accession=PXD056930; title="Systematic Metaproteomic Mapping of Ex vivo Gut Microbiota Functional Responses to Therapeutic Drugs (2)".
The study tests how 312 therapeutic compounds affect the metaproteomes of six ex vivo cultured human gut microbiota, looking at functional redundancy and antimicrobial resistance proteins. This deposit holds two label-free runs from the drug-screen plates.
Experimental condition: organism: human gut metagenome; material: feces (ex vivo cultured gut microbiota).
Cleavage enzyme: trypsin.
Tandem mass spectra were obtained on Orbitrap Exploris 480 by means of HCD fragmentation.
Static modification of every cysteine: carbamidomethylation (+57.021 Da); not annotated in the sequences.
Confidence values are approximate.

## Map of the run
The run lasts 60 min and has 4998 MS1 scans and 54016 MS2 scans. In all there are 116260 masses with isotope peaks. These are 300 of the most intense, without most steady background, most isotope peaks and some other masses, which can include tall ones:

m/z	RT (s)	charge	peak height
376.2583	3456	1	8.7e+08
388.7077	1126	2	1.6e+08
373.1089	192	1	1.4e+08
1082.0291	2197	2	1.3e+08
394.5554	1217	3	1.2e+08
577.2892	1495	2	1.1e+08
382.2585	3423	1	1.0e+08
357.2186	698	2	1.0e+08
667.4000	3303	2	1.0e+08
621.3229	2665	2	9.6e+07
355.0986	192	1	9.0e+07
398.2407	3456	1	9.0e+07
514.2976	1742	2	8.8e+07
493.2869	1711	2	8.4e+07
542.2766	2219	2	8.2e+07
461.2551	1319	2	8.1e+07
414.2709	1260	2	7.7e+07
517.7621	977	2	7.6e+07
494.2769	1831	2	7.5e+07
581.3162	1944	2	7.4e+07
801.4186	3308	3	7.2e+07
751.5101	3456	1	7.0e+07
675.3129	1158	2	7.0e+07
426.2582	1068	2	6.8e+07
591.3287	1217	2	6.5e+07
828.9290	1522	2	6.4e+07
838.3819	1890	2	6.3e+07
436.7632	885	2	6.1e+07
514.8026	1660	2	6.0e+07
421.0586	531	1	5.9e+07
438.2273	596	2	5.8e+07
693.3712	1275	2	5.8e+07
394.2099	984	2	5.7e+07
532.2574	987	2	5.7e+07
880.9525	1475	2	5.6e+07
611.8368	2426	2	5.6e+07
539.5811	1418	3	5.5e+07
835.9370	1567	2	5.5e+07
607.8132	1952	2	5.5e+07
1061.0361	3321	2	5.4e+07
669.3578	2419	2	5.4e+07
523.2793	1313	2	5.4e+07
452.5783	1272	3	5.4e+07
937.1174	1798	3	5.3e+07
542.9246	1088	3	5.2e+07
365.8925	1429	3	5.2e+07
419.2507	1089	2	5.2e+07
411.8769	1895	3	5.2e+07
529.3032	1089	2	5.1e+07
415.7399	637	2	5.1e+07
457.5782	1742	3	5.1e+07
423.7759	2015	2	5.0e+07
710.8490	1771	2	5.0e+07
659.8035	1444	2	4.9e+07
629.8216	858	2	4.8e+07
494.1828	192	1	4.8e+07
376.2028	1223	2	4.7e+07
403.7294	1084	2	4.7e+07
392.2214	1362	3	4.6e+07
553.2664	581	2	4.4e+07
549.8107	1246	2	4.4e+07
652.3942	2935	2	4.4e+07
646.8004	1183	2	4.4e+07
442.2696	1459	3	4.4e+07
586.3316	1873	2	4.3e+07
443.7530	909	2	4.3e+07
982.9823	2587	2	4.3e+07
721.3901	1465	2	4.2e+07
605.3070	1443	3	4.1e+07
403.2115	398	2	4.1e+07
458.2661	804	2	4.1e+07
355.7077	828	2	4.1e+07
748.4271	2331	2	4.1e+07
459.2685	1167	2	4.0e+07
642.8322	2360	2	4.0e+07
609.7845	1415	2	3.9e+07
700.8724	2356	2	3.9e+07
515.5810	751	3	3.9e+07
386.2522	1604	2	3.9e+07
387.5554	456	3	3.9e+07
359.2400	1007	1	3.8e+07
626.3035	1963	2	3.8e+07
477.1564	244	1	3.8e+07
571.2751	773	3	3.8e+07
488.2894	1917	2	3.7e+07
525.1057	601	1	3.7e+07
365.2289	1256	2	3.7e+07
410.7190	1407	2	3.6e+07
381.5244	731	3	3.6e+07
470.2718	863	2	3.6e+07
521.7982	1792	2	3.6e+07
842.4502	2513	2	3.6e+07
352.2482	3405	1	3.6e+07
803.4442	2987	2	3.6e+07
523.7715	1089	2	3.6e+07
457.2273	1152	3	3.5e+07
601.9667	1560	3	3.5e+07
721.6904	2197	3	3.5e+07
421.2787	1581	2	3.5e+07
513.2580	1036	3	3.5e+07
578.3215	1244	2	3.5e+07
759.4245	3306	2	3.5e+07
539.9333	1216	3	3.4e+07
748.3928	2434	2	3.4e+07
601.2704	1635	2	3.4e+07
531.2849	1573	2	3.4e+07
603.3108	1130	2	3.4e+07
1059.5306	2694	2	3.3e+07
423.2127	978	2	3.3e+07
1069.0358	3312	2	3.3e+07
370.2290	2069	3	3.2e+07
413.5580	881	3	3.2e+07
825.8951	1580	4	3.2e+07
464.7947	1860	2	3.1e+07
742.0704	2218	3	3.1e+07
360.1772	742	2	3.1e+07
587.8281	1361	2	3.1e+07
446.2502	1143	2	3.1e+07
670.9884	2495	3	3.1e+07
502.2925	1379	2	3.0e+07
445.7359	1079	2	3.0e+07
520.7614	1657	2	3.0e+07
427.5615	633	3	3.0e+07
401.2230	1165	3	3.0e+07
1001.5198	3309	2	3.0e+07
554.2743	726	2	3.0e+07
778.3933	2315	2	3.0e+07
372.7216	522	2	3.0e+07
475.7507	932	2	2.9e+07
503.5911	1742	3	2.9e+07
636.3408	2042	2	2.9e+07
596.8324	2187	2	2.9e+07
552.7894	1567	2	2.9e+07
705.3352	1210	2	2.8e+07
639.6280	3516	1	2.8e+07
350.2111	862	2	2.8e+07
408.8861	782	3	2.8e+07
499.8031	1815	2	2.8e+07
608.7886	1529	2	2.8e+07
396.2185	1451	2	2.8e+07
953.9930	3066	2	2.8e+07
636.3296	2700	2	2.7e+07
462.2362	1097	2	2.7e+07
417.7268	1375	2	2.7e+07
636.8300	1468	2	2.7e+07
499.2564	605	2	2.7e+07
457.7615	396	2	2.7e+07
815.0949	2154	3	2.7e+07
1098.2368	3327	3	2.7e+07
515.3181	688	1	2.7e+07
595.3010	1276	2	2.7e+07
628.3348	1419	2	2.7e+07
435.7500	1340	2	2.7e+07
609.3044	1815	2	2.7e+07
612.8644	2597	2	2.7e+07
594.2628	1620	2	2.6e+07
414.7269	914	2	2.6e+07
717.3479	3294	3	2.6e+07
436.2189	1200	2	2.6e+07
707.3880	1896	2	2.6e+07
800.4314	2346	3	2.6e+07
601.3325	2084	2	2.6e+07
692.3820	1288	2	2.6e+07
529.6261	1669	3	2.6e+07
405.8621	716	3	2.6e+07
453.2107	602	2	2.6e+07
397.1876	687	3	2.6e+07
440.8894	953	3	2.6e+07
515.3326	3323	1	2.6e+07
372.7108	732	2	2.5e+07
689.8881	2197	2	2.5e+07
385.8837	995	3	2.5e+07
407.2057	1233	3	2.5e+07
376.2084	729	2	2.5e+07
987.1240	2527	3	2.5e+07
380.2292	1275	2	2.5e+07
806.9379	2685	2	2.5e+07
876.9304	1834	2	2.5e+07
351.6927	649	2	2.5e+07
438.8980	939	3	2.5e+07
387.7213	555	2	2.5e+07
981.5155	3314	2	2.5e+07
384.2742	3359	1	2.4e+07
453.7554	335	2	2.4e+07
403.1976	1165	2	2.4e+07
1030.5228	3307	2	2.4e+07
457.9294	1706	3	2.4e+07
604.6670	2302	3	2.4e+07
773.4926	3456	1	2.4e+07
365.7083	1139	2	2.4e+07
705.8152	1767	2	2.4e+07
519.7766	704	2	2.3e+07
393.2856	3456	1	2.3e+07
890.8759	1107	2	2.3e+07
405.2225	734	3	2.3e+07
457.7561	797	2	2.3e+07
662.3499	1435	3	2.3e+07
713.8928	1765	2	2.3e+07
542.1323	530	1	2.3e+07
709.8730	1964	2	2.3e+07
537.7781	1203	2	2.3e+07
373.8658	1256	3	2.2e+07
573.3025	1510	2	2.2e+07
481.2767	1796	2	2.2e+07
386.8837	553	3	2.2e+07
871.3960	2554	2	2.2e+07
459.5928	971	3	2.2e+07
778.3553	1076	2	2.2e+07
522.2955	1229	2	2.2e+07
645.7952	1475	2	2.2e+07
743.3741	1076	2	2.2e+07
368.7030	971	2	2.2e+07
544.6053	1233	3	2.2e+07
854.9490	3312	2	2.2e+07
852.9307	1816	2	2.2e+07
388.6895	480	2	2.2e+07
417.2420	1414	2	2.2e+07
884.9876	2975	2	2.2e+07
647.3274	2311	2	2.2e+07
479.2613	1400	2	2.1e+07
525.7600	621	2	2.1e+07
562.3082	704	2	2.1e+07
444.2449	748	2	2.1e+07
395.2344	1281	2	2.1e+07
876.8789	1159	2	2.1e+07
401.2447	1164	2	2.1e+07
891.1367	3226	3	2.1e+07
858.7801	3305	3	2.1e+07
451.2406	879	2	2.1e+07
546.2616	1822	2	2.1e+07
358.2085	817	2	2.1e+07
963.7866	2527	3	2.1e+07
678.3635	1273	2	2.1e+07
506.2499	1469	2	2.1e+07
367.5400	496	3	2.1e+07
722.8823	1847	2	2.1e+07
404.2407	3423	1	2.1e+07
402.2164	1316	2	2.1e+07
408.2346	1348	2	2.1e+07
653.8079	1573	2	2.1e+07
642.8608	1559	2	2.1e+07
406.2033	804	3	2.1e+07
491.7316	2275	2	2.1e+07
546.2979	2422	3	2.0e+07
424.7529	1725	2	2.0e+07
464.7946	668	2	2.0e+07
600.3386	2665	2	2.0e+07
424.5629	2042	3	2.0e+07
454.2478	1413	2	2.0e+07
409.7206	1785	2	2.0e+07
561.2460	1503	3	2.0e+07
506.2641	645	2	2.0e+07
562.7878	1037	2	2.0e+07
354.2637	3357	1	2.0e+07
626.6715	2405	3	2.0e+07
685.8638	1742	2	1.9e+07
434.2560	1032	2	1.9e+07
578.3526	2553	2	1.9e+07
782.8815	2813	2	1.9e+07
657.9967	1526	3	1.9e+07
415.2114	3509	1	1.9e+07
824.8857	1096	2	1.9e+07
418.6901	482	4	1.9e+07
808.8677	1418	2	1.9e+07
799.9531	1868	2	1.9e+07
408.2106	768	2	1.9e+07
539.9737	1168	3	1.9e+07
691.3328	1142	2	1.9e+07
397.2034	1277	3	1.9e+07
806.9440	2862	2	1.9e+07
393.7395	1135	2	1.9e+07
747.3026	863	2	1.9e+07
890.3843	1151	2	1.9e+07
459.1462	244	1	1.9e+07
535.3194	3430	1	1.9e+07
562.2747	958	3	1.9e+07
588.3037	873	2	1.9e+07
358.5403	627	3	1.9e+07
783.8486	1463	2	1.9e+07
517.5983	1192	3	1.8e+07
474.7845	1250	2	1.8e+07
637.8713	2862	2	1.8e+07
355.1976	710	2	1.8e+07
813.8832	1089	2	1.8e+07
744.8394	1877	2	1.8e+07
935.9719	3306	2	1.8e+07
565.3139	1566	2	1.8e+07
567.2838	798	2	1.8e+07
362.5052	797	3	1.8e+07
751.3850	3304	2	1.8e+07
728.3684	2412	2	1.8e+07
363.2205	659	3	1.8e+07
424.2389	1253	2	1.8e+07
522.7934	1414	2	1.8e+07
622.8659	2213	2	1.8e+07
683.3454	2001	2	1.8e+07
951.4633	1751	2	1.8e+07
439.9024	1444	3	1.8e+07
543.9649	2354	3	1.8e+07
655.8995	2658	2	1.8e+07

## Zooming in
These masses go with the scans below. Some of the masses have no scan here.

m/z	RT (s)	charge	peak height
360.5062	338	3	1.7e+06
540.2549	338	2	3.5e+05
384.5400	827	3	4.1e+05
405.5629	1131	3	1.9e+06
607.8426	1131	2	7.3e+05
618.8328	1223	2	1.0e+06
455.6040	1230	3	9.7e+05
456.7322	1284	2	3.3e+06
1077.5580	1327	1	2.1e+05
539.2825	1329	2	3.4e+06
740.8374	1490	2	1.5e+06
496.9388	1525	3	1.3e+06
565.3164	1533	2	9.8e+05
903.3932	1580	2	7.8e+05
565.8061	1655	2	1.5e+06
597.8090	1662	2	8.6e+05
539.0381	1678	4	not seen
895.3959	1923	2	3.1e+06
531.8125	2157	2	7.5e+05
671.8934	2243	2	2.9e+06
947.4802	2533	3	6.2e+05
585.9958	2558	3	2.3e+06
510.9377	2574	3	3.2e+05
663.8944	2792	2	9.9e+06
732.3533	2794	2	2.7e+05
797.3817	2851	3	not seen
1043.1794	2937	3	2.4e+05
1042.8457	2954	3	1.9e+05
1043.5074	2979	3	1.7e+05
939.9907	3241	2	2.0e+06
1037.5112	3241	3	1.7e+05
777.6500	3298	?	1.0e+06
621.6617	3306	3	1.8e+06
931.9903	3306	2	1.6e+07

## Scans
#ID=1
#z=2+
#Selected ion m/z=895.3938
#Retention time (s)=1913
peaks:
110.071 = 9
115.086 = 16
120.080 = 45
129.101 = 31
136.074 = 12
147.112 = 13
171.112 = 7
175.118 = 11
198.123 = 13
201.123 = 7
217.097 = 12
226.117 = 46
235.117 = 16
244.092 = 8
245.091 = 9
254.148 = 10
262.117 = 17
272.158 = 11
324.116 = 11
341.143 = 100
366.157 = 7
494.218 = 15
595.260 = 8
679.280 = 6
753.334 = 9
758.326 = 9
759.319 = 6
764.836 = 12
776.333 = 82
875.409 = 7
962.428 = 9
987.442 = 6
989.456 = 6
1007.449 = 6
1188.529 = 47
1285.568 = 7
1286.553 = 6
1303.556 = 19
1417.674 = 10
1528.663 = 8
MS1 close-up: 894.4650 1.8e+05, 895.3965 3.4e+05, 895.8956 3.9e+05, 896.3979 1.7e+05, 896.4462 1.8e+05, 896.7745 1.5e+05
Suggested sequence: FNPQDPESVPHMQTY [99%]
Annotation: 110.07 (immonium H), 120.08 (immonium F), 136.07 (immonium Y), 198.12 (internal PQ-CO), 226.12 (internal PQ), 235.12 (internal PH), 244.09 (internal QD), 245.09 (b2-NH3+), 262.12 (b2+), 341.14 (internal PQD), 366.16 (internal PHM), 494.22 (internal PHMQ), 595.26 (internal PHMQT), 679.28 (y5+), 758.33 (y6-H2O+), 764.84 (y13++), 776.33 (y6+), 875.41 (y7+), 962.43 (y8+), 1188.53 (y10+), 1303.56 (y11+), 1528.66 (y13+)

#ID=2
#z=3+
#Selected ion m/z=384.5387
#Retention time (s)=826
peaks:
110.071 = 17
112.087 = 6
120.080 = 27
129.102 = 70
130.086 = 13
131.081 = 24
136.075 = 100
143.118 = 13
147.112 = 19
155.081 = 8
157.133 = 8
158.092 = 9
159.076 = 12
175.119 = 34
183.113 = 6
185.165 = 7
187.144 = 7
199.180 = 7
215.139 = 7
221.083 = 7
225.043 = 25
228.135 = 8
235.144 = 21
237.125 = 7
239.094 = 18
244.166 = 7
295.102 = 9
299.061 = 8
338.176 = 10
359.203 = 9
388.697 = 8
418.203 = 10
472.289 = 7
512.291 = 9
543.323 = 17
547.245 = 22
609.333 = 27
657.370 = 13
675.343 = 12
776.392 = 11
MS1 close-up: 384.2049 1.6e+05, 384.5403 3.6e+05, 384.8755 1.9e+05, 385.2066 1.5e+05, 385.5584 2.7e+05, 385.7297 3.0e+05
Suggested sequence: YVLTKEEGGR [99%]
Annotation: 112.09 (immonium R-NH3), 136.08 (immonium Y), 158.09 (y1-NH3+), 175.12 (y1+), 235.14 (a2+), 338.18 (y6++), 388.70 (y7++), 418.20 (y4+), 547.25 (y5+), 675.34 (y6+), 776.39 (y7+)

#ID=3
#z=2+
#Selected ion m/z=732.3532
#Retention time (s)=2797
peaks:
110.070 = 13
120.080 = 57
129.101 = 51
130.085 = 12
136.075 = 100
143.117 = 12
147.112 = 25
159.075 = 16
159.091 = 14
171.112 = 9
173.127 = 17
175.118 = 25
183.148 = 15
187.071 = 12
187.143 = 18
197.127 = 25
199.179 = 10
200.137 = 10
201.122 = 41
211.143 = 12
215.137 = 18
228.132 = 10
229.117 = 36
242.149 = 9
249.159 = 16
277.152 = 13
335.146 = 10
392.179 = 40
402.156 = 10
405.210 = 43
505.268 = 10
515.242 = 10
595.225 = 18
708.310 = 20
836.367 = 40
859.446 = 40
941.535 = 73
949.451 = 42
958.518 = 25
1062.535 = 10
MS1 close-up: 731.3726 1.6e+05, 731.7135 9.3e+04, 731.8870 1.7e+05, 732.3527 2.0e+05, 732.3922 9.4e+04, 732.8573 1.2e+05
Suggested sequence: TGENLLQIMECR [99%]
Annotation: 159.08 (b2+), 175.12 (y1+), 335.15 (y2+), 402.16 (b4+), 515.24 (b5+), 595.23 (y4+), 708.31 (y5+), 836.37 (y6+), 949.45 (y7+), 1062.54 (y8+)

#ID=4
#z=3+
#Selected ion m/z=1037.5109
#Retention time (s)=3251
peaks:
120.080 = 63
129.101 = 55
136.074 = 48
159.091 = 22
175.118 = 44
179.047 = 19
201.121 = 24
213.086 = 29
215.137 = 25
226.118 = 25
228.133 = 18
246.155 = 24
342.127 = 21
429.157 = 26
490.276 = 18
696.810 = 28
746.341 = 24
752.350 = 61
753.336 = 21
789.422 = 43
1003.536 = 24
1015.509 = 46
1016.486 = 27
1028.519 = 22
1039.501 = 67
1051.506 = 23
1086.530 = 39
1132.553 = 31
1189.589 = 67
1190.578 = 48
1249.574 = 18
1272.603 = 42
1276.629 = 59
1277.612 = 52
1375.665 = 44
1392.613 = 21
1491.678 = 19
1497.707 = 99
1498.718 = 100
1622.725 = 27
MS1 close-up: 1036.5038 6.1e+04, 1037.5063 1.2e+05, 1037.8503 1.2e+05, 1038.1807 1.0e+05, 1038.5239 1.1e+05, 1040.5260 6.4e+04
Suggested sequence: IETDHGVPTTPDEVMIVSGSQQALDMIAR [90%]
Annotation: 175.12 (y1+), 215.14 (a2+), 246.16 (y2+), 342.13 (internal PDE), 490.28 (y4+), 696.81 (b13++), 746.34 (b14++), 752.35 (b7+), 789.42 (y7+), 1028.52 (y9-NH3+), 1051.51 (b10+), 1132.55 (y10+), 1189.59 (y11+), 1276.63 (y12+), 1375.67 (y26-NH3++), 1392.61 (b13+), 1491.68 (b14+), 1622.73 (b15+)

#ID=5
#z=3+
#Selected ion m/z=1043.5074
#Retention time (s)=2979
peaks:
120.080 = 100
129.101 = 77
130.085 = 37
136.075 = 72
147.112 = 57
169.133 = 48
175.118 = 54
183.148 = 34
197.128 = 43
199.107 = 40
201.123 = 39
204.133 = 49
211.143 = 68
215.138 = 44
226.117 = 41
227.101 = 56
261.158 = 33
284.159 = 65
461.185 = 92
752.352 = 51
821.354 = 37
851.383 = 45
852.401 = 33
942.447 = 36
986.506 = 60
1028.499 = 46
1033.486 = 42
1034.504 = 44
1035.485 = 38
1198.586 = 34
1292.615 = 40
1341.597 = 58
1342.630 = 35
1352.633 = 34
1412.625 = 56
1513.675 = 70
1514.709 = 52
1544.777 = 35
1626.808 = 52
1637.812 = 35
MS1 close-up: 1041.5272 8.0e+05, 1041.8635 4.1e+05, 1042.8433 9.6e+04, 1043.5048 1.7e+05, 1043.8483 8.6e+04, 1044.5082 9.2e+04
Suggested sequence: IETDHGVPTTPDEVMIVSGSQQALDM[Oxidation]IAR via the M+2 peak [30%]
Annotation: 175.12 (y1+), 215.14 (a2+), 752.35 (b7+), 1033.49 (b20++), 1292.62 (y12+)

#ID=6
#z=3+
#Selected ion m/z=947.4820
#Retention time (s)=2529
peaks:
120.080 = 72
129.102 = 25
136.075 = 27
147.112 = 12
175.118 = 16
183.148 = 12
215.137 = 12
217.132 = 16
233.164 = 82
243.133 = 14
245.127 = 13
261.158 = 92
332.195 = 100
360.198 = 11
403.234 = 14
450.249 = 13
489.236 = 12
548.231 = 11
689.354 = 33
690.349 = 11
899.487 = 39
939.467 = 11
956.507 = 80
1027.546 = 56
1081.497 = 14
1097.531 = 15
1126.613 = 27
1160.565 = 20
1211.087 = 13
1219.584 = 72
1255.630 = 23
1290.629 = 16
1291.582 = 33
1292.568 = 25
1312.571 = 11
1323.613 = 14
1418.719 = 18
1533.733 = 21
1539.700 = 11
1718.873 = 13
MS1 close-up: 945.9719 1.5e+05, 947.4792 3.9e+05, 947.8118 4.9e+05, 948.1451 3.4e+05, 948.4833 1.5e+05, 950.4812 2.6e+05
Suggested sequence: FLAAPFSTDTAGKDYEVAGPITVENAR [90%]
Annotation: 120.08 (immonium F), 136.08 (immonium Y), 175.12 (y1+), 215.14 (internal IT), 233.16 (a2+), 245.13 (y4++), 261.16 (b2+), 332.20 (b3+), 360.20 (y3+), 403.23 (b4+), 450.25 (y8++), 489.24 (y4+), 548.23 (internal PFSTD), 689.35 (y6+), 899.49 (y8+), 939.47 (y9-NH3+), 956.51 (y9+), 1027.55 (y10+), 1097.53 (y21++), 1126.61 (y11+), 1211.09 (y23-NH3++), 1219.58 (y23++), 1290.63 (y25++), 1418.72 (y13+), 1533.73 (y14+), 1718.87 (y16+)

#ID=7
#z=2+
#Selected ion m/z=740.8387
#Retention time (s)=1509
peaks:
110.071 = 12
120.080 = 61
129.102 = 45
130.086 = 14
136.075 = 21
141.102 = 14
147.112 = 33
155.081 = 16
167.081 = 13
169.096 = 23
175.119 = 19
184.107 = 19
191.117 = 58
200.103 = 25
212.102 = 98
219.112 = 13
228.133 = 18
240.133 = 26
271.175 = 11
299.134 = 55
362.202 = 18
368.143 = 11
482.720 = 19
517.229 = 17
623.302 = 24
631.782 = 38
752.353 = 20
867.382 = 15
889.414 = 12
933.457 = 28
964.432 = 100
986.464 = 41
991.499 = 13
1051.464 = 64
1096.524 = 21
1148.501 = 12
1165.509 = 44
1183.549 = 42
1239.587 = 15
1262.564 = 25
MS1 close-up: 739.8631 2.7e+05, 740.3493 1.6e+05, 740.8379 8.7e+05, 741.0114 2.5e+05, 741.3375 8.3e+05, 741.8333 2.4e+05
Suggested sequence: AFPNSPDENFSQK [99%]
Annotation: 120.08 (immonium F), 129.10 (y1-H2O+), 130.09 (y1-NH3+), 147.11 (y1+), 184.11 (internal PN-CO), 191.12 (a2+), 212.10 (internal PN), 219.11 (b2+), 299.13 (internal PNS), 362.20 (y3+), 482.72 (y8++), 517.23 (y9-H2O++), 631.78 (y11++), 752.35 (y6+), 867.38 (y7+), 964.43 (y8+), 1051.46 (y9+), 1165.51 (y10+), 1262.56 (y11+)

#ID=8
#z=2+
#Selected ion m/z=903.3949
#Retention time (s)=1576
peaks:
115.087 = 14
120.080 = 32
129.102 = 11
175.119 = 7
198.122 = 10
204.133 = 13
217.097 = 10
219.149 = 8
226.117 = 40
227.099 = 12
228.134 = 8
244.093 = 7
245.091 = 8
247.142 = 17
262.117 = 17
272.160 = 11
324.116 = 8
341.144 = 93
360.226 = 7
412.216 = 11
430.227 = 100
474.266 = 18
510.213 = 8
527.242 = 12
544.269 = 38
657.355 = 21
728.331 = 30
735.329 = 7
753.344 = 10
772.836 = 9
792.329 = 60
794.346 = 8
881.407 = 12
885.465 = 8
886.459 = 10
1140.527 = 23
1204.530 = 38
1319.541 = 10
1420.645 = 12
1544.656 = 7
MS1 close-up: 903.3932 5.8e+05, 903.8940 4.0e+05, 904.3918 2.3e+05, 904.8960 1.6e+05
Relative to scan 1, this peptide measures about 16.00 Da heavier. Shared peaks include that scan's b2+. Shifted by that mass, divided by the ion's charge: scan 1's y6+ to 792.33, y10+ to 1204.53, y11+ to 1319.54, y13+ to 1544.66, y13++ to 772.84.
Suggested sequence: FNPQDPESVPHM[Oxidation]QTY [80%]
Annotation: 120.08 (immonium F), 245.09 (b2-NH3+), 262.12 (b2+), 341.14 (internal PQD), 510.21 (internal PHM[Oxidation]Q), 728.33 (y6-CH4SO+), 772.84 (y13++), 792.33 (y6+), 1140.53 (y10-CH4SO+), 1204.53 (y10+), 1319.54 (y11+), 1544.66 (y13+)

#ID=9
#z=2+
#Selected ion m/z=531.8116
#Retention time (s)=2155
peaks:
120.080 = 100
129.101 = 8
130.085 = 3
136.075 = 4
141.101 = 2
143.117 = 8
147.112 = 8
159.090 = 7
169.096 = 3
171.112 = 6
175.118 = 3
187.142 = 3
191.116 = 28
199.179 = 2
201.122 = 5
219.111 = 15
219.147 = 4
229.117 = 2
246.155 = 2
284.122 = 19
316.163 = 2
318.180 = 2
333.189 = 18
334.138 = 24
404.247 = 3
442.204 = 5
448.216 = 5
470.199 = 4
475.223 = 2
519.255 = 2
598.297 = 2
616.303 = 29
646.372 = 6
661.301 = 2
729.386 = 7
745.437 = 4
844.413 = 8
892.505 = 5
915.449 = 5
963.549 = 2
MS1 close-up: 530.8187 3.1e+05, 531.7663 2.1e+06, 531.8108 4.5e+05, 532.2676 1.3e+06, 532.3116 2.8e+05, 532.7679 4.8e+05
Suggested sequence: VAFVLESGIK [99%]
Annotation: 120.08 (immonium F), 129.10 (y1-H2O+), 130.09 (y1-NH3+), 143.12 (a2+), 147.11 (y1+), 171.11 (b2+), 318.18 (b3+), 404.25 (y4+), 646.37 (y6+), 745.44 (y7+), 892.51 (y8+), 963.55 (y9+)

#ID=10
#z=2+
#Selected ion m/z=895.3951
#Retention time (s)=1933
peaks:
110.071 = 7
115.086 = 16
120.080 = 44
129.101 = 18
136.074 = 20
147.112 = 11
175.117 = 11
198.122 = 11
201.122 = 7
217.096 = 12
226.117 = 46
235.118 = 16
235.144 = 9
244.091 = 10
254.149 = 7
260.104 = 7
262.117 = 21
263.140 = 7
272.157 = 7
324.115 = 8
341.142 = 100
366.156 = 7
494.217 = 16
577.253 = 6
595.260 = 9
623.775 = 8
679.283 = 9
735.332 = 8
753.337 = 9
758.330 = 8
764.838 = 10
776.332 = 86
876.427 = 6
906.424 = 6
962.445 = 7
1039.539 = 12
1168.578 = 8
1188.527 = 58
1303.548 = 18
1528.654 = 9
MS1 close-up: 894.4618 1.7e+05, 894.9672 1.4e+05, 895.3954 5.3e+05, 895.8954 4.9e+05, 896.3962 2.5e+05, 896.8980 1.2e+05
Same precursor as scan 1 and at about the same time. Shared peaks include that scan's b2+, y5+, y6+, y8+, y10+, y11+, y13+ and y13++.
Suggested sequence: FNPQDPESVPHMQTY [90%]
Annotation: 110.07 (immonium H), 120.08 (immonium F), 136.07 (immonium Y), 198.12 (internal PQ-CO), 226.12 (internal PQ), 235.12 (internal PH), 244.09 (internal QD), 260.10 (internal MQ), 262.12 (b2+), 341.14 (internal PQD), 366.16 (internal PHM), 494.22 (internal PHMQ), 595.26 (internal PHMQT), 679.28 (y5+), 758.33 (y6-H2O+), 764.84 (y13++), 776.33 (y6+), 962.45 (y8+), 1188.53 (y10+), 1303.55 (y11+), 1528.65 (y13+)

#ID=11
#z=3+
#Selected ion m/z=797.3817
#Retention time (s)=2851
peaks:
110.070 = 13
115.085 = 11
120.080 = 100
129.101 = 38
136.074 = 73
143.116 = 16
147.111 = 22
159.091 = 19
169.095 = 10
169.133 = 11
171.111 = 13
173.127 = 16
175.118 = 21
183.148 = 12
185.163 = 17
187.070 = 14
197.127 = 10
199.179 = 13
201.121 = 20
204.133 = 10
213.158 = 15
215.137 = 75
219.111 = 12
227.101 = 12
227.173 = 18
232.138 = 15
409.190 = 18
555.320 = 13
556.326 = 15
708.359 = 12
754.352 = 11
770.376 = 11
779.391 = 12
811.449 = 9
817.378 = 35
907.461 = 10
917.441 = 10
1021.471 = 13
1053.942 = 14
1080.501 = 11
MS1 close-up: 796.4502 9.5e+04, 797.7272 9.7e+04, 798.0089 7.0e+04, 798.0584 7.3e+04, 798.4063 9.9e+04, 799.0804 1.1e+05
Suggested sequence: unassigned

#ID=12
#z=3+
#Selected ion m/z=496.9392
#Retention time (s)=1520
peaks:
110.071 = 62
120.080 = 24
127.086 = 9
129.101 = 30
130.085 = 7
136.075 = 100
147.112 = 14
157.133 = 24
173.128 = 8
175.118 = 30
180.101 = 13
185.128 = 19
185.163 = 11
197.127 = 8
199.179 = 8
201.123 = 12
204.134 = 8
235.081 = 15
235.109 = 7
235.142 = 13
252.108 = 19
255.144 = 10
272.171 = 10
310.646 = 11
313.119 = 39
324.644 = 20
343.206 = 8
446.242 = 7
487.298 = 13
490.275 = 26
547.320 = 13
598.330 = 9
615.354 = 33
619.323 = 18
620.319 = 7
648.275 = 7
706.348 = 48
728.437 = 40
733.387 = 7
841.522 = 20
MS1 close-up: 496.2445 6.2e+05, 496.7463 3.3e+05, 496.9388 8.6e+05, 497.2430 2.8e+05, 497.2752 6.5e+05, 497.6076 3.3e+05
Suggested sequence: NHSATHLLQQALR [99%]
Annotation: 110.07 (immonium H), 175.12 (y1+), 235.08 (b2-NH3+), 252.11 (b2+), 324.64 (b6++), 487.30 (y4+), 598.33 (y5-NH3+), 615.35 (y5+), 648.28 (b6+), 728.44 (y6+), 841.52 (y7+)

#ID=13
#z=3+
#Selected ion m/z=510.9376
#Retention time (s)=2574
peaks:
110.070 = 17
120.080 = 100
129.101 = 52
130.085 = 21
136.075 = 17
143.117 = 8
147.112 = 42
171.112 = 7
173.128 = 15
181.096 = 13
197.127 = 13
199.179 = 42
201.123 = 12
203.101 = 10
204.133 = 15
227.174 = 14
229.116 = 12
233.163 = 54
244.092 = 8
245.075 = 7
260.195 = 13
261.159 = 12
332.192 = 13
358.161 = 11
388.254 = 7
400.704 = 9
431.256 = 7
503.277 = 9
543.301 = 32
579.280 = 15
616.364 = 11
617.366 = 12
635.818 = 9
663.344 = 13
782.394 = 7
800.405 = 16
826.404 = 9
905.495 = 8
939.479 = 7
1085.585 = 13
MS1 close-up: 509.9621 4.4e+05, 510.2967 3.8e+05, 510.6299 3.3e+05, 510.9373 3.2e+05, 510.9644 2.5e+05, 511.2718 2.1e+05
Suggested sequence: LFIDELHTMVGAGK [50%]; LFIDEIHTMVGAGK [50%]
Annotation for the leading candidate: 110.07 (immonium H), 120.08 (immonium F), 129.10 (y1-H2O+), 130.09 (y1-NH3+), 147.11 (y1+), 201.12 (internal ID-CO), 204.13 (y2+), 229.12 (internal ID), 233.16 (a2+), 245.08 (internal DE), 261.16 (b2+), 332.19 (y4+), 358.16 (internal IDE), 400.70 (y8++), 431.26 (y5+), 579.28 (y11++), 635.82 (y12++), 663.34 (y7+), 782.39 (y8-H2O+), 800.41 (y8+)

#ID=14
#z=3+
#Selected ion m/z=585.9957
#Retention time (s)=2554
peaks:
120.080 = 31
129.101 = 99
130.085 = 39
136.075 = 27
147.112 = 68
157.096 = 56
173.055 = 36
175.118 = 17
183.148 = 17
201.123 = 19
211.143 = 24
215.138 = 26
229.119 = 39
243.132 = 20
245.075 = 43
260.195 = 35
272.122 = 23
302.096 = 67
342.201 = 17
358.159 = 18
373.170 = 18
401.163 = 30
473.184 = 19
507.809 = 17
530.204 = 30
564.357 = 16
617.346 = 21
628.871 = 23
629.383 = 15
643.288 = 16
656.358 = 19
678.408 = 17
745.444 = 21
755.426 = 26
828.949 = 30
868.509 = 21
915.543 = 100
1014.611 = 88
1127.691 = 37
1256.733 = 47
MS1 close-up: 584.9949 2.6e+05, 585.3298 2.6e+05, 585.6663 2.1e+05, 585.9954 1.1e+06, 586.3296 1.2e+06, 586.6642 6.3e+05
Suggested sequence: VATIDEIREQLDIIK [60%]
Annotation: 130.09 (y1-NH3+), 147.11 (y1+), 260.20 (y2+), 507.81 (y8++), 564.36 (y9++), 628.87 (y10++), 828.95 (y14++), 1014.61 (y8+), 1127.69 (y9+), 1256.73 (y10+)

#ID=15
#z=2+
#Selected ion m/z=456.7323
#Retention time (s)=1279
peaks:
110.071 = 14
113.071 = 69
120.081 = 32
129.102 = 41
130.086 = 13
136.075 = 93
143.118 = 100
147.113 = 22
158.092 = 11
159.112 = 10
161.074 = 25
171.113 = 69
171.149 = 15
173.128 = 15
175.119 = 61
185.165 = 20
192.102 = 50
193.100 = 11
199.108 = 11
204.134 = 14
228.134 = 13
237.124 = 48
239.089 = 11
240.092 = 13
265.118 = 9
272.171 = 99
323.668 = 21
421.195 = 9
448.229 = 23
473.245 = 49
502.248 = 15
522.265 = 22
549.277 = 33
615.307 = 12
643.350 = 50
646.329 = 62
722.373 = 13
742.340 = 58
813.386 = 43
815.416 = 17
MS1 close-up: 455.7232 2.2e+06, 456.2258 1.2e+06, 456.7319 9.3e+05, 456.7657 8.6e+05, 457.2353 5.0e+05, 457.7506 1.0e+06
Suggested sequence: VAGYFAER [99%]
Annotation: 120.08 (immonium F), 136.08 (immonium Y), 143.12 (a2+), 158.09 (y1-NH3+), 171.11 (b2+), 175.12 (y1+), 228.13 (b3+), 522.27 (y4+), 813.39 (y7+)

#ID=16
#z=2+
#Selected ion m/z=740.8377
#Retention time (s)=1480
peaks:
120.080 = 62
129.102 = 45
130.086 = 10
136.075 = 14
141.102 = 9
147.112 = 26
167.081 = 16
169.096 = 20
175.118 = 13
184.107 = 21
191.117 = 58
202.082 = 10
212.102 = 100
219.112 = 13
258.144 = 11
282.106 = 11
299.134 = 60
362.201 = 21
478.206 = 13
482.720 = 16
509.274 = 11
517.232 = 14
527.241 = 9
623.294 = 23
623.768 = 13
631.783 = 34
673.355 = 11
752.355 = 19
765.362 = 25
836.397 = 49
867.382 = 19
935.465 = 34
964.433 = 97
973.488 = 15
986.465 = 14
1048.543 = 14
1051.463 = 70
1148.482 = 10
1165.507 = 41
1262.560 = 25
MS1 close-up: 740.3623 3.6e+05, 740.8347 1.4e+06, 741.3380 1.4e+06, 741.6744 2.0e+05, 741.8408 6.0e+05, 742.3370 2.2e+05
Same precursor as scan 7 and at about the same time. Shared peaks include that scan's y6+, y7+, y8+, y8++, y9+, y10+, y11+ and y11++.
Suggested sequence: AFPNSPDENFSQK [99%]
Annotation: 120.08 (immonium F), 129.10 (y1-H2O+), 130.09 (y1-NH3+), 147.11 (y1+), 184.11 (internal PN-CO), 191.12 (a2+), 202.08 (internal NS), 212.10 (internal PN), 219.11 (b2+), 258.14 (y2-NH3+), 299.13 (internal PNS), 362.20 (y3+), 482.72 (y8++), 509.27 (y4+), 631.78 (y11++), 752.36 (y6+), 867.38 (y7+), 964.43 (y8+), 1051.46 (y9+), 1148.48 (y10-NH3+), 1165.51 (y10+), 1262.56 (y11+)

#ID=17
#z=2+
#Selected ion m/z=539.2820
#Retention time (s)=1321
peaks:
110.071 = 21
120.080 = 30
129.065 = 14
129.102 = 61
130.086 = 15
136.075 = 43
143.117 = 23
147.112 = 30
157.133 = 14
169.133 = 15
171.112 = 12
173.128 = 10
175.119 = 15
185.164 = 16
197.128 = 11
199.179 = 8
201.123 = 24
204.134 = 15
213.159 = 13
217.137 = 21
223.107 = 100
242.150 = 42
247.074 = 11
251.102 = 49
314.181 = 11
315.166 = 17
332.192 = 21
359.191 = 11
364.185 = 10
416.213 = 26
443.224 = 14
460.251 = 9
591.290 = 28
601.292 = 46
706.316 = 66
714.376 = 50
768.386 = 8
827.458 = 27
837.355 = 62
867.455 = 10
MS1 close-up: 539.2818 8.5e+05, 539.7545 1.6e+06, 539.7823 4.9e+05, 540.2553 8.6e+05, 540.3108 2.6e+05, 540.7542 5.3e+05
Suggested sequence: SYILGQGPDK [99%]
Annotation: 129.10 (y1-H2O+), 130.09 (y1-NH3+), 136.08 (immonium Y), 147.11 (y1+), 223.11 (a2+), 251.10 (b2+), 359.19 (y3+), 364.19 (b3+), 416.21 (y4+), 601.29 (y6+), 714.38 (y7+), 827.46 (y8+)
Likely co-fragmented peptide: AGLMDMQQGK (2+, m/z 539.75): 129.07 (b2+), 204.13 (y2+), 242.15 (b3+), 332.19 (y3+), 460.25 (y4+), 591.29 (y5+), 706.32 (y6+), 837.36 (y7+)

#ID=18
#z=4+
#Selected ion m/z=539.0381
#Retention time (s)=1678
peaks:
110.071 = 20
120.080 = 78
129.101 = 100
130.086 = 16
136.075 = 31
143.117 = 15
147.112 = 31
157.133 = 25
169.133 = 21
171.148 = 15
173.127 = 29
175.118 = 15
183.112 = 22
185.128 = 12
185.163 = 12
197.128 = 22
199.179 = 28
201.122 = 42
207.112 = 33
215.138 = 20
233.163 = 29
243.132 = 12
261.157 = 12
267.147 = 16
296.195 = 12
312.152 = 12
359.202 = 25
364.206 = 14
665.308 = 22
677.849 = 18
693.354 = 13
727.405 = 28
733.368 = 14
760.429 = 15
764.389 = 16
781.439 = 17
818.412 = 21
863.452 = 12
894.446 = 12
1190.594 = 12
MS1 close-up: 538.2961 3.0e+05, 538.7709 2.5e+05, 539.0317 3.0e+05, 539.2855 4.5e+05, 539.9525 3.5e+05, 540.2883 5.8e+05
Suggested sequence: EVLESIQPVVEKHPEYEK [60%]
Annotation: 110.07 (immonium H), 129.10 (y1-H2O+), 130.09 (y1-NH3+), 136.08 (immonium Y), 147.11 (y1+), 201.12 (a2+), 296.20 (internal PVV), 665.31 (y5+), 677.85 (y11++), 733.37 (y12-NH3++)

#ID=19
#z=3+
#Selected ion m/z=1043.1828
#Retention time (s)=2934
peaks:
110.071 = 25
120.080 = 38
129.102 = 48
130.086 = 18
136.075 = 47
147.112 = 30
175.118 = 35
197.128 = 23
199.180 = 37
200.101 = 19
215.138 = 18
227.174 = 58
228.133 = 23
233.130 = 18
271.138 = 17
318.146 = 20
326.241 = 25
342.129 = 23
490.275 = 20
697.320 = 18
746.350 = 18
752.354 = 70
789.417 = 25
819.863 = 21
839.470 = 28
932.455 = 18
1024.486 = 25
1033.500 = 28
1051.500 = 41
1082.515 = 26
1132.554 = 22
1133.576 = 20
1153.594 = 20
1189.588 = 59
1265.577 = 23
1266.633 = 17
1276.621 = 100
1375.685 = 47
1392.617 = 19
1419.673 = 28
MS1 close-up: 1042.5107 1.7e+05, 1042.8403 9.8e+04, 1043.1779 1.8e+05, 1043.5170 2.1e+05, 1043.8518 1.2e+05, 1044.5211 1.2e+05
Suggested sequence: IETDHGVPTTPDEVM[Oxidation]IVSGSQQALDMIAR via the M+1 peak [90%]
Annotation: 110.07 (immonium H), 175.12 (y1+), 197.13 (internal VP), 200.10 (internal QA), 215.14 (a2+), 318.15 (b6-H2O++), 342.13 (internal PDE), 490.28 (y4+), 746.35 (b14++), 752.35 (b7+), 789.42 (y7+), 819.86 (b15++), 932.46 (y17++), 1033.50 (b10-H2O+), 1051.50 (b10+), 1132.55 (y10+), 1189.59 (y11+), 1276.62 (y12+), 1375.69 (y13+), 1392.62 (b13+)

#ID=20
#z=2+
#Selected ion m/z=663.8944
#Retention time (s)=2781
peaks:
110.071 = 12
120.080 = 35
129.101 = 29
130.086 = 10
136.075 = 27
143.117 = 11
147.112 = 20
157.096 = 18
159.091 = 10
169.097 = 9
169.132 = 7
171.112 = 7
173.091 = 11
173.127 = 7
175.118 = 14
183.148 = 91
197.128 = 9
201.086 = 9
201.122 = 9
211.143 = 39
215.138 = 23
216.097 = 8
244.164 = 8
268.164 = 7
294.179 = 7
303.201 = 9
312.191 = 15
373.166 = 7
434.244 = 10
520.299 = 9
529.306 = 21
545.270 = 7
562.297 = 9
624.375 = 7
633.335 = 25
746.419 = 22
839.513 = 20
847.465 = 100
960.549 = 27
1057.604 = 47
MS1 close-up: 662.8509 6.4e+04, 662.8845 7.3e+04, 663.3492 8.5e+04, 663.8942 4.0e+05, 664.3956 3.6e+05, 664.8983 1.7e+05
Suggested sequence: VGLPITLAQMGVK [99%]
Annotation: 129.10 (a2+), 130.09 (y1-NH3+), 143.12 (internal GL-CO), 147.11 (y1+), 157.10 (b2+), 171.11 (internal GL), 183.15 (internal LP-CO), 197.13 (internal IT-H2O), 211.14 (internal LP), 215.14 (internal IT), 268.16 (internal GLP), 294.18 (internal PIT-H2O), 303.20 (y3+), 312.19 (internal PIT), 434.24 (y4+), 520.30 (y10-H2O++), 529.31 (y10++), 545.27 (y5-NH3+), 562.30 (y5+), 633.34 (y6+), 746.42 (y7+), 847.47 (y8+), 960.55 (y9+), 1057.60 (y10+)

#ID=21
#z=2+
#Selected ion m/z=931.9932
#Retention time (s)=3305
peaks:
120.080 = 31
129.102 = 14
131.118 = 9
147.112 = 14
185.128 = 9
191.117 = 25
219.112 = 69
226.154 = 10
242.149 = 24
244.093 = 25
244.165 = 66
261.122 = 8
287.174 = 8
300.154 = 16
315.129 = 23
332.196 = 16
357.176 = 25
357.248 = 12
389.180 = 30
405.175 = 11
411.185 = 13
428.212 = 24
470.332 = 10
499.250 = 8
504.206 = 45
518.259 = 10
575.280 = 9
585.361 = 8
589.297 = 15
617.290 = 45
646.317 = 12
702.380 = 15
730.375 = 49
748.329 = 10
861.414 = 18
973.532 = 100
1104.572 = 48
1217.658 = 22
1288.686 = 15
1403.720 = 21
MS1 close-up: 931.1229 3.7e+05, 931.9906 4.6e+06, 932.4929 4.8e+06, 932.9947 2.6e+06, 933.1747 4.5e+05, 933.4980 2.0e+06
Suggested sequence: FAIQDALMPYQDLLPK [99%]
Annotation: 120.08 (immonium F), 129.10 (y1-H2O+), 147.11 (y1+), 185.13 (internal AI), 191.12 (a2+), 219.11 (b2+), 226.15 (y2-H2O+), 242.15 (internal IQ), 244.09 (internal QD), 244.17 (y2+), 261.12 (internal PY), 300.15 (internal DAL), 315.13 (internal QDA), 332.20 (b3+), 357.18 (internal IQD), 357.25 (y3+), 389.18 (internal PYQ), 428.21 (internal AIQD), 470.33 (y4+), 504.21 (internal PYQD), 575.28 (b5+), 585.36 (y5+), 617.29 (internal PYQDL), 646.32 (b6+), 730.38 (internal PYQDLL), 973.53 (y8+), 1104.57 (y9+), 1217.66 (y10+), 1288.69 (y11+), 1403.72 (y12+)

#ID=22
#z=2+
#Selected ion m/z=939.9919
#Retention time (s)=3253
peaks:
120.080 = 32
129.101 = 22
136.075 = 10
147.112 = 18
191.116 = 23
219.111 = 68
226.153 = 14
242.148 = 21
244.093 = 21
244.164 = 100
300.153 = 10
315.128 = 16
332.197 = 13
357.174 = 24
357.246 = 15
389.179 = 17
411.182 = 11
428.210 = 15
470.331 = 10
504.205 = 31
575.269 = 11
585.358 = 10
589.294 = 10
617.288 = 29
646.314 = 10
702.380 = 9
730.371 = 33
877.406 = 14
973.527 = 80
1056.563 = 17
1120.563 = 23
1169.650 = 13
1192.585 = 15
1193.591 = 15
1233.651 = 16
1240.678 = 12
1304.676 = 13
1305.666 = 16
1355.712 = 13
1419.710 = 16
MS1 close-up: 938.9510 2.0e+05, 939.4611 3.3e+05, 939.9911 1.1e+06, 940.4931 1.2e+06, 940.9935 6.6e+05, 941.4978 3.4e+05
Relative to scan 21, the neutral mass is about 16.00 Da heavier. Recurring here: that scan's b3+, b6+, y1+, y2+, y3+, y4+, y5+ and y8+. Shifted by that mass: that scan's y9+ to 1120.56, y10+ to 1233.65, y11+ to 1304.68, y12+ to 1419.71.
Suggested sequence: FAIQDALM[Oxidation]PYQDLLPK [99%]
Annotation: 120.08 (immonium F), 129.10 (y1-H2O+), 136.08 (immonium Y), 147.11 (y1+), 191.12 (a2+), 219.11 (b2+), 226.15 (y2-H2O+), 242.15 (internal IQ), 244.09 (internal QD), 244.16 (y2+), 300.15 (internal DAL), 315.13 (internal QDA), 332.20 (b3+), 357.17 (internal IQD), 357.25 (y3+), 389.18 (internal PYQ), 428.21 (internal AIQD), 470.33 (y4+), 504.21 (internal PYQD), 585.36 (y5+), 617.29 (internal PYQDL), 646.31 (b6+), 730.37 (internal PYQDLL), 973.53 (y8+), 1056.56 (y9-CH4SO+), 1120.56 (y9+), 1169.65 (y10-CH4SO+), 1233.65 (y10+), 1240.68 (y11-CH4SO+), 1304.68 (y11+), 1355.71 (y12-CH4SO+), 1419.71 (y12+)

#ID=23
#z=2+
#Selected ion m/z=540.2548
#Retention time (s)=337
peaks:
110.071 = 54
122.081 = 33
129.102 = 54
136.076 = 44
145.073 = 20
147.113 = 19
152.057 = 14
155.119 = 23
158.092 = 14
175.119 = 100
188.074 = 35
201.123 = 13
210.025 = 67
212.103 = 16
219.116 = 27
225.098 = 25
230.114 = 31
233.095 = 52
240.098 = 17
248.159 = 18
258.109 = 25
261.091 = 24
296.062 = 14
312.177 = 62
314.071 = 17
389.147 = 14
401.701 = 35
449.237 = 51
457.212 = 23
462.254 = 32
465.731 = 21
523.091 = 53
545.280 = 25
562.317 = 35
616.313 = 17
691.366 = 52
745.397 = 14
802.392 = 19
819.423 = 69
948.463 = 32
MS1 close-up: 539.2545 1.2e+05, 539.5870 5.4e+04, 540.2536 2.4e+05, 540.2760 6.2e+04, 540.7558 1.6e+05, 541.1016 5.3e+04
Suggested sequence: MEQELHHR [99%]
Annotation: 110.07 (immonium H), 158.09 (y1-NH3+), 175.12 (y1+), 230.11 (internal EQ-CO), 233.10 (a2+), 240.10 (internal EQ-H2O), 258.11 (internal EQ), 261.09 (b2+), 312.18 (y2+), 389.15 (b3+), 401.70 (y6-NH3++), 449.24 (y3+), 465.73 (y7-H2O++), 562.32 (y4+), 691.37 (y5+), 802.39 (y6-NH3+), 819.42 (y6+), 948.46 (y7+)

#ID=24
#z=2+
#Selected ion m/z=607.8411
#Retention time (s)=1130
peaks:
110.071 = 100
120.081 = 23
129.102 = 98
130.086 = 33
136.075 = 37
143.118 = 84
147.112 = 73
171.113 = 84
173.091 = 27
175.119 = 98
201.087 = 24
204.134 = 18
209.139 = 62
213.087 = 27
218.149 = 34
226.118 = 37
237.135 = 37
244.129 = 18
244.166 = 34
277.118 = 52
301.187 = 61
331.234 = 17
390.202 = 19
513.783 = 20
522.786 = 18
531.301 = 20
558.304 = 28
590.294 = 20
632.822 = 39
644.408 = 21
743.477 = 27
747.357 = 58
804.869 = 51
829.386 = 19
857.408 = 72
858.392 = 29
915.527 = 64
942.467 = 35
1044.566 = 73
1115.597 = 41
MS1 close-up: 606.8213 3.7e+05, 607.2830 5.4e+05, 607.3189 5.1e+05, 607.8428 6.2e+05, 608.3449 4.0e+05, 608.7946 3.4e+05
Suggested sequence: VAEGDVIRVEK [99%]
Annotation: 129.10 (y1-H2O+), 130.09 (y1-NH3+), 143.12 (a2+), 147.11 (y1+), 171.11 (b2+), 513.78 (y9-H2O++), 522.79 (y9++), 558.30 (y10++), 644.41 (y5+), 743.48 (y6+), 915.53 (y8+), 1044.57 (y9+), 1115.60 (y10+)

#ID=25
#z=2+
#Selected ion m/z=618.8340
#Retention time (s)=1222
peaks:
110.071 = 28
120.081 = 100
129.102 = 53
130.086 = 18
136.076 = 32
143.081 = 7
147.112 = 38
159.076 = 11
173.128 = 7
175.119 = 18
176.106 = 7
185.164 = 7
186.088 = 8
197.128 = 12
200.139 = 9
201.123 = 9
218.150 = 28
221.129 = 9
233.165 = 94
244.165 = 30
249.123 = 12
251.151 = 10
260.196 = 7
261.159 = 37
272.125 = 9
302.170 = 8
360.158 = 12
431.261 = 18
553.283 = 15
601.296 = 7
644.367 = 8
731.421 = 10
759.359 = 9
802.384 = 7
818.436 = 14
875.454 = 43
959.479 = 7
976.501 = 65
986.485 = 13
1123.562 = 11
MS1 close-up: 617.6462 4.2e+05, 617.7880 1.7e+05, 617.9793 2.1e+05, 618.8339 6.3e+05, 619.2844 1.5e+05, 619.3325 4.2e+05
Suggested sequence: IFSDGIEITNK [30%]; LHTLRMSHNK [5%]
Annotation for the leading candidate: 120.08 (immonium F), 129.10 (y1-H2O+), 130.09 (y1-NH3+), 147.11 (y1+), 233.17 (a2+), 261.16 (b2+), 553.28 (y10-H2O++), 875.45 (b8+), 976.50 (b9+), 1123.56 (y10+)

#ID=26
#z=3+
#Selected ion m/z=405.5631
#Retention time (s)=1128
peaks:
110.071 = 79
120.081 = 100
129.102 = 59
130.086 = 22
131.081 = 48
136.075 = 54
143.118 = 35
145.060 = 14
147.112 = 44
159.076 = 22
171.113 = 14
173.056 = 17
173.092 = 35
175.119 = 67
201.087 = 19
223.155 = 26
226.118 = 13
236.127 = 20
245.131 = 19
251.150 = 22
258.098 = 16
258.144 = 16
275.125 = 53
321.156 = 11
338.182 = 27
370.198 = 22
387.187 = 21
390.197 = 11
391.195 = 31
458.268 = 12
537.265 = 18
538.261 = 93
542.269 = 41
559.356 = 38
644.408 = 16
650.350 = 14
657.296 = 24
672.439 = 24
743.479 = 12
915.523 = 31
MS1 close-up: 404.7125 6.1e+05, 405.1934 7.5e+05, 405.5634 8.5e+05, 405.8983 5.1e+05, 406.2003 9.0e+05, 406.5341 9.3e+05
Same neutral mass as scan 24, in a different charge state and at about the same time. Recurring here: scan 24's b2+, y1+, y5+, y6+ and y8+.
Suggested sequence: VAEGDVIRVEK [99%]
Annotation: 129.10 (y1-H2O+), 130.09 (y1-NH3+), 143.12 (a2+), 147.11 (y1+), 171.11 (b2+), 258.14 (y2-H2O+), 458.27 (y8++), 644.41 (y5+), 743.48 (y6+), 915.52 (y8+)

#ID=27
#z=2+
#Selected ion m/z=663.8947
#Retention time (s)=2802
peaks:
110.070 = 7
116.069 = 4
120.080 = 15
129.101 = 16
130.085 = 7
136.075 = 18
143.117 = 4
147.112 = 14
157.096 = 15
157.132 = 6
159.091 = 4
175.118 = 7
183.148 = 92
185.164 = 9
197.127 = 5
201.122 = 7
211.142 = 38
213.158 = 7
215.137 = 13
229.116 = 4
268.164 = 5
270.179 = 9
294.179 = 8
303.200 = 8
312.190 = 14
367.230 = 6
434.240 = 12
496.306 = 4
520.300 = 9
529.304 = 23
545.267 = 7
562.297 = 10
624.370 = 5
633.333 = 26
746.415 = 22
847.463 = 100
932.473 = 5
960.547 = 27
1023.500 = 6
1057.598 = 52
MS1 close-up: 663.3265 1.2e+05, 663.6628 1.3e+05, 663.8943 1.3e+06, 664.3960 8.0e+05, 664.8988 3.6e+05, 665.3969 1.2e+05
The same precursor as scan 20 and at about the same time. Recurring here: scan 20's y4+, y5+, y6+, y7+, y8+, y9+, y10+ and y10++.
Suggested sequence: VGLPITLAQMGVK [99%]
Annotation: 129.10 (a2+), 130.09 (y1-NH3+), 147.11 (y1+), 157.10 (b2+), 183.15 (internal LP-CO), 197.13 (internal IT-H2O), 211.14 (internal LP), 215.14 (internal IT), 268.16 (internal GLP), 270.18 (b3+), 294.18 (internal PIT-H2O), 303.20 (y3+), 312.19 (internal PIT), 367.23 (b4+), 434.24 (y4+), 496.31 (internal PITLA), 520.30 (y10-H2O++), 529.30 (y10++), 545.27 (y5-NH3+), 562.30 (y5+), 624.37 (internal PITLAQ), 633.33 (y6+), 746.42 (y7+), 847.46 (y8+), 960.55 (y9+), 1057.60 (y10+)

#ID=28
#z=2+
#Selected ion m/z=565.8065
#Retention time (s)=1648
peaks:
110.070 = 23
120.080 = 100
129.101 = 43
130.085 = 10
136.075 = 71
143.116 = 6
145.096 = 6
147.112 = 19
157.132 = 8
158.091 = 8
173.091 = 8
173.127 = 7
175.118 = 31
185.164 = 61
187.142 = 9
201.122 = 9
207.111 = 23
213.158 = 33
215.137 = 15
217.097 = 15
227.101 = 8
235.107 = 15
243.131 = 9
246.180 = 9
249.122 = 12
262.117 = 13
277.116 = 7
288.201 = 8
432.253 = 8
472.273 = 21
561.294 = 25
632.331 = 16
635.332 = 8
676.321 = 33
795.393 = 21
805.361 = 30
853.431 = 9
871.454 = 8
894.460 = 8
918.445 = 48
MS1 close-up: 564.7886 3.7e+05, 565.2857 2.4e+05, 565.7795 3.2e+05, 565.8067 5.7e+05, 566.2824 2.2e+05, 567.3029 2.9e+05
Suggested sequence: LVLEN[Deamidated]GSELR [99%]
Annotation: 158.09 (y1-NH3+), 175.12 (y1+), 185.16 (a2+), 213.16 (b2+), 288.20 (y2+), 561.29 (y5+), 676.32 (y6+), 805.36 (y7+), 918.45 (y8+)

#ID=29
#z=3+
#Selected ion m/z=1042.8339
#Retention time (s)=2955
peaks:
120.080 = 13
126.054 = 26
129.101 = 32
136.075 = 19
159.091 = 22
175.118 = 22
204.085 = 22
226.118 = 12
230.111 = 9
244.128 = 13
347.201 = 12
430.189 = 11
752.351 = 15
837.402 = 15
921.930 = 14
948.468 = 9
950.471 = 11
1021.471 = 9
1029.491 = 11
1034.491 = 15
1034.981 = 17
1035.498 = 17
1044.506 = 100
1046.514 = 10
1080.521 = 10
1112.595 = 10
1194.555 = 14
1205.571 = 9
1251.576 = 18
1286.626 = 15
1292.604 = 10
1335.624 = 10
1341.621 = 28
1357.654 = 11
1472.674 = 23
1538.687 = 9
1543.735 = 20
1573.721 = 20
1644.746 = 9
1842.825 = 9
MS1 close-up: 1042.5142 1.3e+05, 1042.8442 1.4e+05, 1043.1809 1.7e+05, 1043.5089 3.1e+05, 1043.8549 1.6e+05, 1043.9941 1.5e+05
Compared with scan 4, this peptide measures about 15.97 Da heavier. The peaks in common include scan 4's b7+ and y1+. Shifted by that mass: scan 4's y11+ to 1205.57, y12+ to 1292.60.
Suggested sequence: IETDHGVPTTPDEVMIVSGSQQALDM[Oxidation]IAR [60%]
Annotation: 175.12 (y1+), 226.12 (internal VSG-H2O), 244.13 (internal VSG), 752.35 (b7+), 950.47 (b9+), 1029.49 (y19-H2O++), 1044.51 (y9-NH3+), 1080.52 (y20-NH3++), 1205.57 (y11+), 1292.60 (y12+)

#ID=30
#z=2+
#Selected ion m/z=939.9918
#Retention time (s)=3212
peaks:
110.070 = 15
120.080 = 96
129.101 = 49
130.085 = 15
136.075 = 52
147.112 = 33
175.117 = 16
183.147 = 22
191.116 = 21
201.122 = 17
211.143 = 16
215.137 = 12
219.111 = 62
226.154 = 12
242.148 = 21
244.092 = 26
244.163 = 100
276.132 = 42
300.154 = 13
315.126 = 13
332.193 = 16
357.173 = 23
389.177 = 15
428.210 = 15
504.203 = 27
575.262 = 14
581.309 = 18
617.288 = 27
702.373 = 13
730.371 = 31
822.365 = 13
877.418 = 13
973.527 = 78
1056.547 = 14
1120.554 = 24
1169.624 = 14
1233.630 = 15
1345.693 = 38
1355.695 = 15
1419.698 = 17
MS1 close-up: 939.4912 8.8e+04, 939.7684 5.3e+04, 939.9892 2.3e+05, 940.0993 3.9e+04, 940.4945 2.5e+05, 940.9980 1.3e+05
The same precursor as scan 22. Shared peaks include scan 22's b2+, b3+, y1+, y2+, y8+, y9+ and y12+.
Suggested sequence: FAIQDALM[Oxidation]PYQDLLPK [90%]
Annotation: 120.08 (immonium F), 129.10 (y1-H2O+), 130.09 (y1-NH3+), 136.08 (immonium Y), 147.11 (y1+), 183.15 (internal LP-CO), 191.12 (a2+), 211.14 (internal LP), 219.11 (b2+), 226.15 (y2-H2O+), 242.15 (internal IQ), 244.09 (internal QD), 244.16 (y2+), 300.15 (internal DAL), 315.13 (internal QDA), 332.19 (b3+), 357.17 (internal IQD), 389.18 (internal PYQ), 428.21 (internal AIQD), 504.20 (internal PYQD), 617.29 (internal PYQDL), 730.37 (internal PYQDLL), 973.53 (y8+), 1120.55 (y9+), 1419.70 (y12+)

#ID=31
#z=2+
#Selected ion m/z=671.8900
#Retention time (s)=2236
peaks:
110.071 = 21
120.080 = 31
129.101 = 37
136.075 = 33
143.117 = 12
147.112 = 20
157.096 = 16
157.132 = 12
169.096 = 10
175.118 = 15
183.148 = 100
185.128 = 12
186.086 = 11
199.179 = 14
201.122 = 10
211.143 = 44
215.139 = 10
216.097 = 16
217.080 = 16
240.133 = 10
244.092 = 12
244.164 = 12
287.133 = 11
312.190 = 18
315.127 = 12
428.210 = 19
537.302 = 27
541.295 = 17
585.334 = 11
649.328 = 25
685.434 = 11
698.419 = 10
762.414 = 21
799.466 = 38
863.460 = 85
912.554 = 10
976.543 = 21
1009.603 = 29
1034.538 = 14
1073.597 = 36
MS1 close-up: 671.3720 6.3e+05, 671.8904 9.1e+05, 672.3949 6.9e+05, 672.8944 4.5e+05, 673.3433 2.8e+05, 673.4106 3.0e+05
Against scan 27, the neutral mass is about 15.99 Da heavier. Shared peaks include that scan's b2+ and y1+. Shifted by that mass: that scan's y6+ to 649.33, y7+ to 762.41, y8+ to 863.46, y9+ to 976.54, y10+ to 1073.60.
Suggested sequence: VGLPITLAQM[Oxidation]GVK [99%]
Annotation: 129.10 (a2+), 147.11 (y1+), 157.10 (b2+), 312.19 (internal PIT), 537.30 (y10++), 585.33 (y11-NH3++), 649.33 (y6+), 698.42 (y7-CH4SO+), 762.41 (y7+), 799.47 (y8-CH4SO+), 863.46 (y8+), 976.54 (y9+), 1009.60 (y10-CH4SO+), 1073.60 (y10+)

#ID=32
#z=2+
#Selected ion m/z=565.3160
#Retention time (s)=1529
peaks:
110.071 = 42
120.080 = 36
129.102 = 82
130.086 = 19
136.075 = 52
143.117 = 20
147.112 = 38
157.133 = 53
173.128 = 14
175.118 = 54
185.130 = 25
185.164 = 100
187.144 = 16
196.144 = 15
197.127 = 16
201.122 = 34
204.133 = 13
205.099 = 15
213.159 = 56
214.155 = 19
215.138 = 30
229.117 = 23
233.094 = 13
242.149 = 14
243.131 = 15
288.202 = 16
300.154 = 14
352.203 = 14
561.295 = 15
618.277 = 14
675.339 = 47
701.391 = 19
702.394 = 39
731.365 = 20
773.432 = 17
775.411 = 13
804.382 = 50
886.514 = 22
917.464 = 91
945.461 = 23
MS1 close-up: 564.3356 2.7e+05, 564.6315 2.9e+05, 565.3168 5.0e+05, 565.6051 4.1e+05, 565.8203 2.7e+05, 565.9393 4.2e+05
Against scan 28, this peptide measures about 0.98 Da lighter. Recurring here: that scan's b2+, y1+, y2+ and y5+. Moved by the same mass: that scan's y6+ to 675.34, y7+ to 804.38, y8+ to 917.46.
Suggested sequence: LVLENGSELR [99%]
Annotation: 175.12 (y1+), 185.16 (a2+), 213.16 (b2+), 288.20 (y2+), 561.30 (y5+), 675.34 (y6+), 804.38 (y7+), 917.46 (y8+)

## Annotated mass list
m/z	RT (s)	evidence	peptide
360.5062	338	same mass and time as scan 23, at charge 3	MEQELHHR
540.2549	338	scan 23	MEQELHHR
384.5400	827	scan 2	YVLTKEEGGR
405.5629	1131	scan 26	VAEGDVIRVEK
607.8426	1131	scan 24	VAEGDVIRVEK
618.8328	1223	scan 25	IFSDGIEITNK (only a guess)
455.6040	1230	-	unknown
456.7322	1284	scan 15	VAGYFAER
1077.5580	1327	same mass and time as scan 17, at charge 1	SYILGQGPDK
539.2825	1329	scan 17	SYILGQGPDK
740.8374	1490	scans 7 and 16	AFPNSPDENFSQK
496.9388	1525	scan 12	NHSATHLLQQALR
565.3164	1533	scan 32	LVLENGSELR
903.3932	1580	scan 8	FNPQDPESVPHM[Oxidation]QTY (uncertain)
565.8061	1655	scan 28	LVLEN[Deamidated]GSELR
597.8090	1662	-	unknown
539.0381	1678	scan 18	EVLESIQPVVEKHPEYEK (uncertain)
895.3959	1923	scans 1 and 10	FNPQDPESVPHMQTY
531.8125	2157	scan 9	VAFVLESGIK
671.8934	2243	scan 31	VGLPITLAQM[Oxidation]GVK
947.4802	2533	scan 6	FLAAPFSTDTAGKDYEVAGPITVENAR
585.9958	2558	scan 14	VATIDEIREQLDIIK (uncertain)
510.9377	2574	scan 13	LFIDELHTMVGAGK (I or L uncertain)
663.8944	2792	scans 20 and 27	VGLPITLAQMGVK
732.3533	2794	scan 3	TGENLLQIMECR
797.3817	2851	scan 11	unknown
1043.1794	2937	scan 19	IETDHGVPTTPDEVM[Oxidation]IVSGSQQALDMIAR via the M+1 peak
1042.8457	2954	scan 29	IETDHGVPTTPDEVMIVSGSQQALDM[Oxidation]IAR (uncertain)
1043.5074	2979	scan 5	IETDHGVPTTPDEVMIVSGSQQALDM[Oxidation]IAR via the M+2 peak (only a guess)
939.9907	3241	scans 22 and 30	FAIQDALM[Oxidation]PYQDLLPK
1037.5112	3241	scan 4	IETDHGVPTTPDEVMIVSGSQQALDMIAR
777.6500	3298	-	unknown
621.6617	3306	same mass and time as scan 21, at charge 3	FAIQDALMPYQDLLPK
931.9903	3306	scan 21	FAIQDALMPYQDLLPK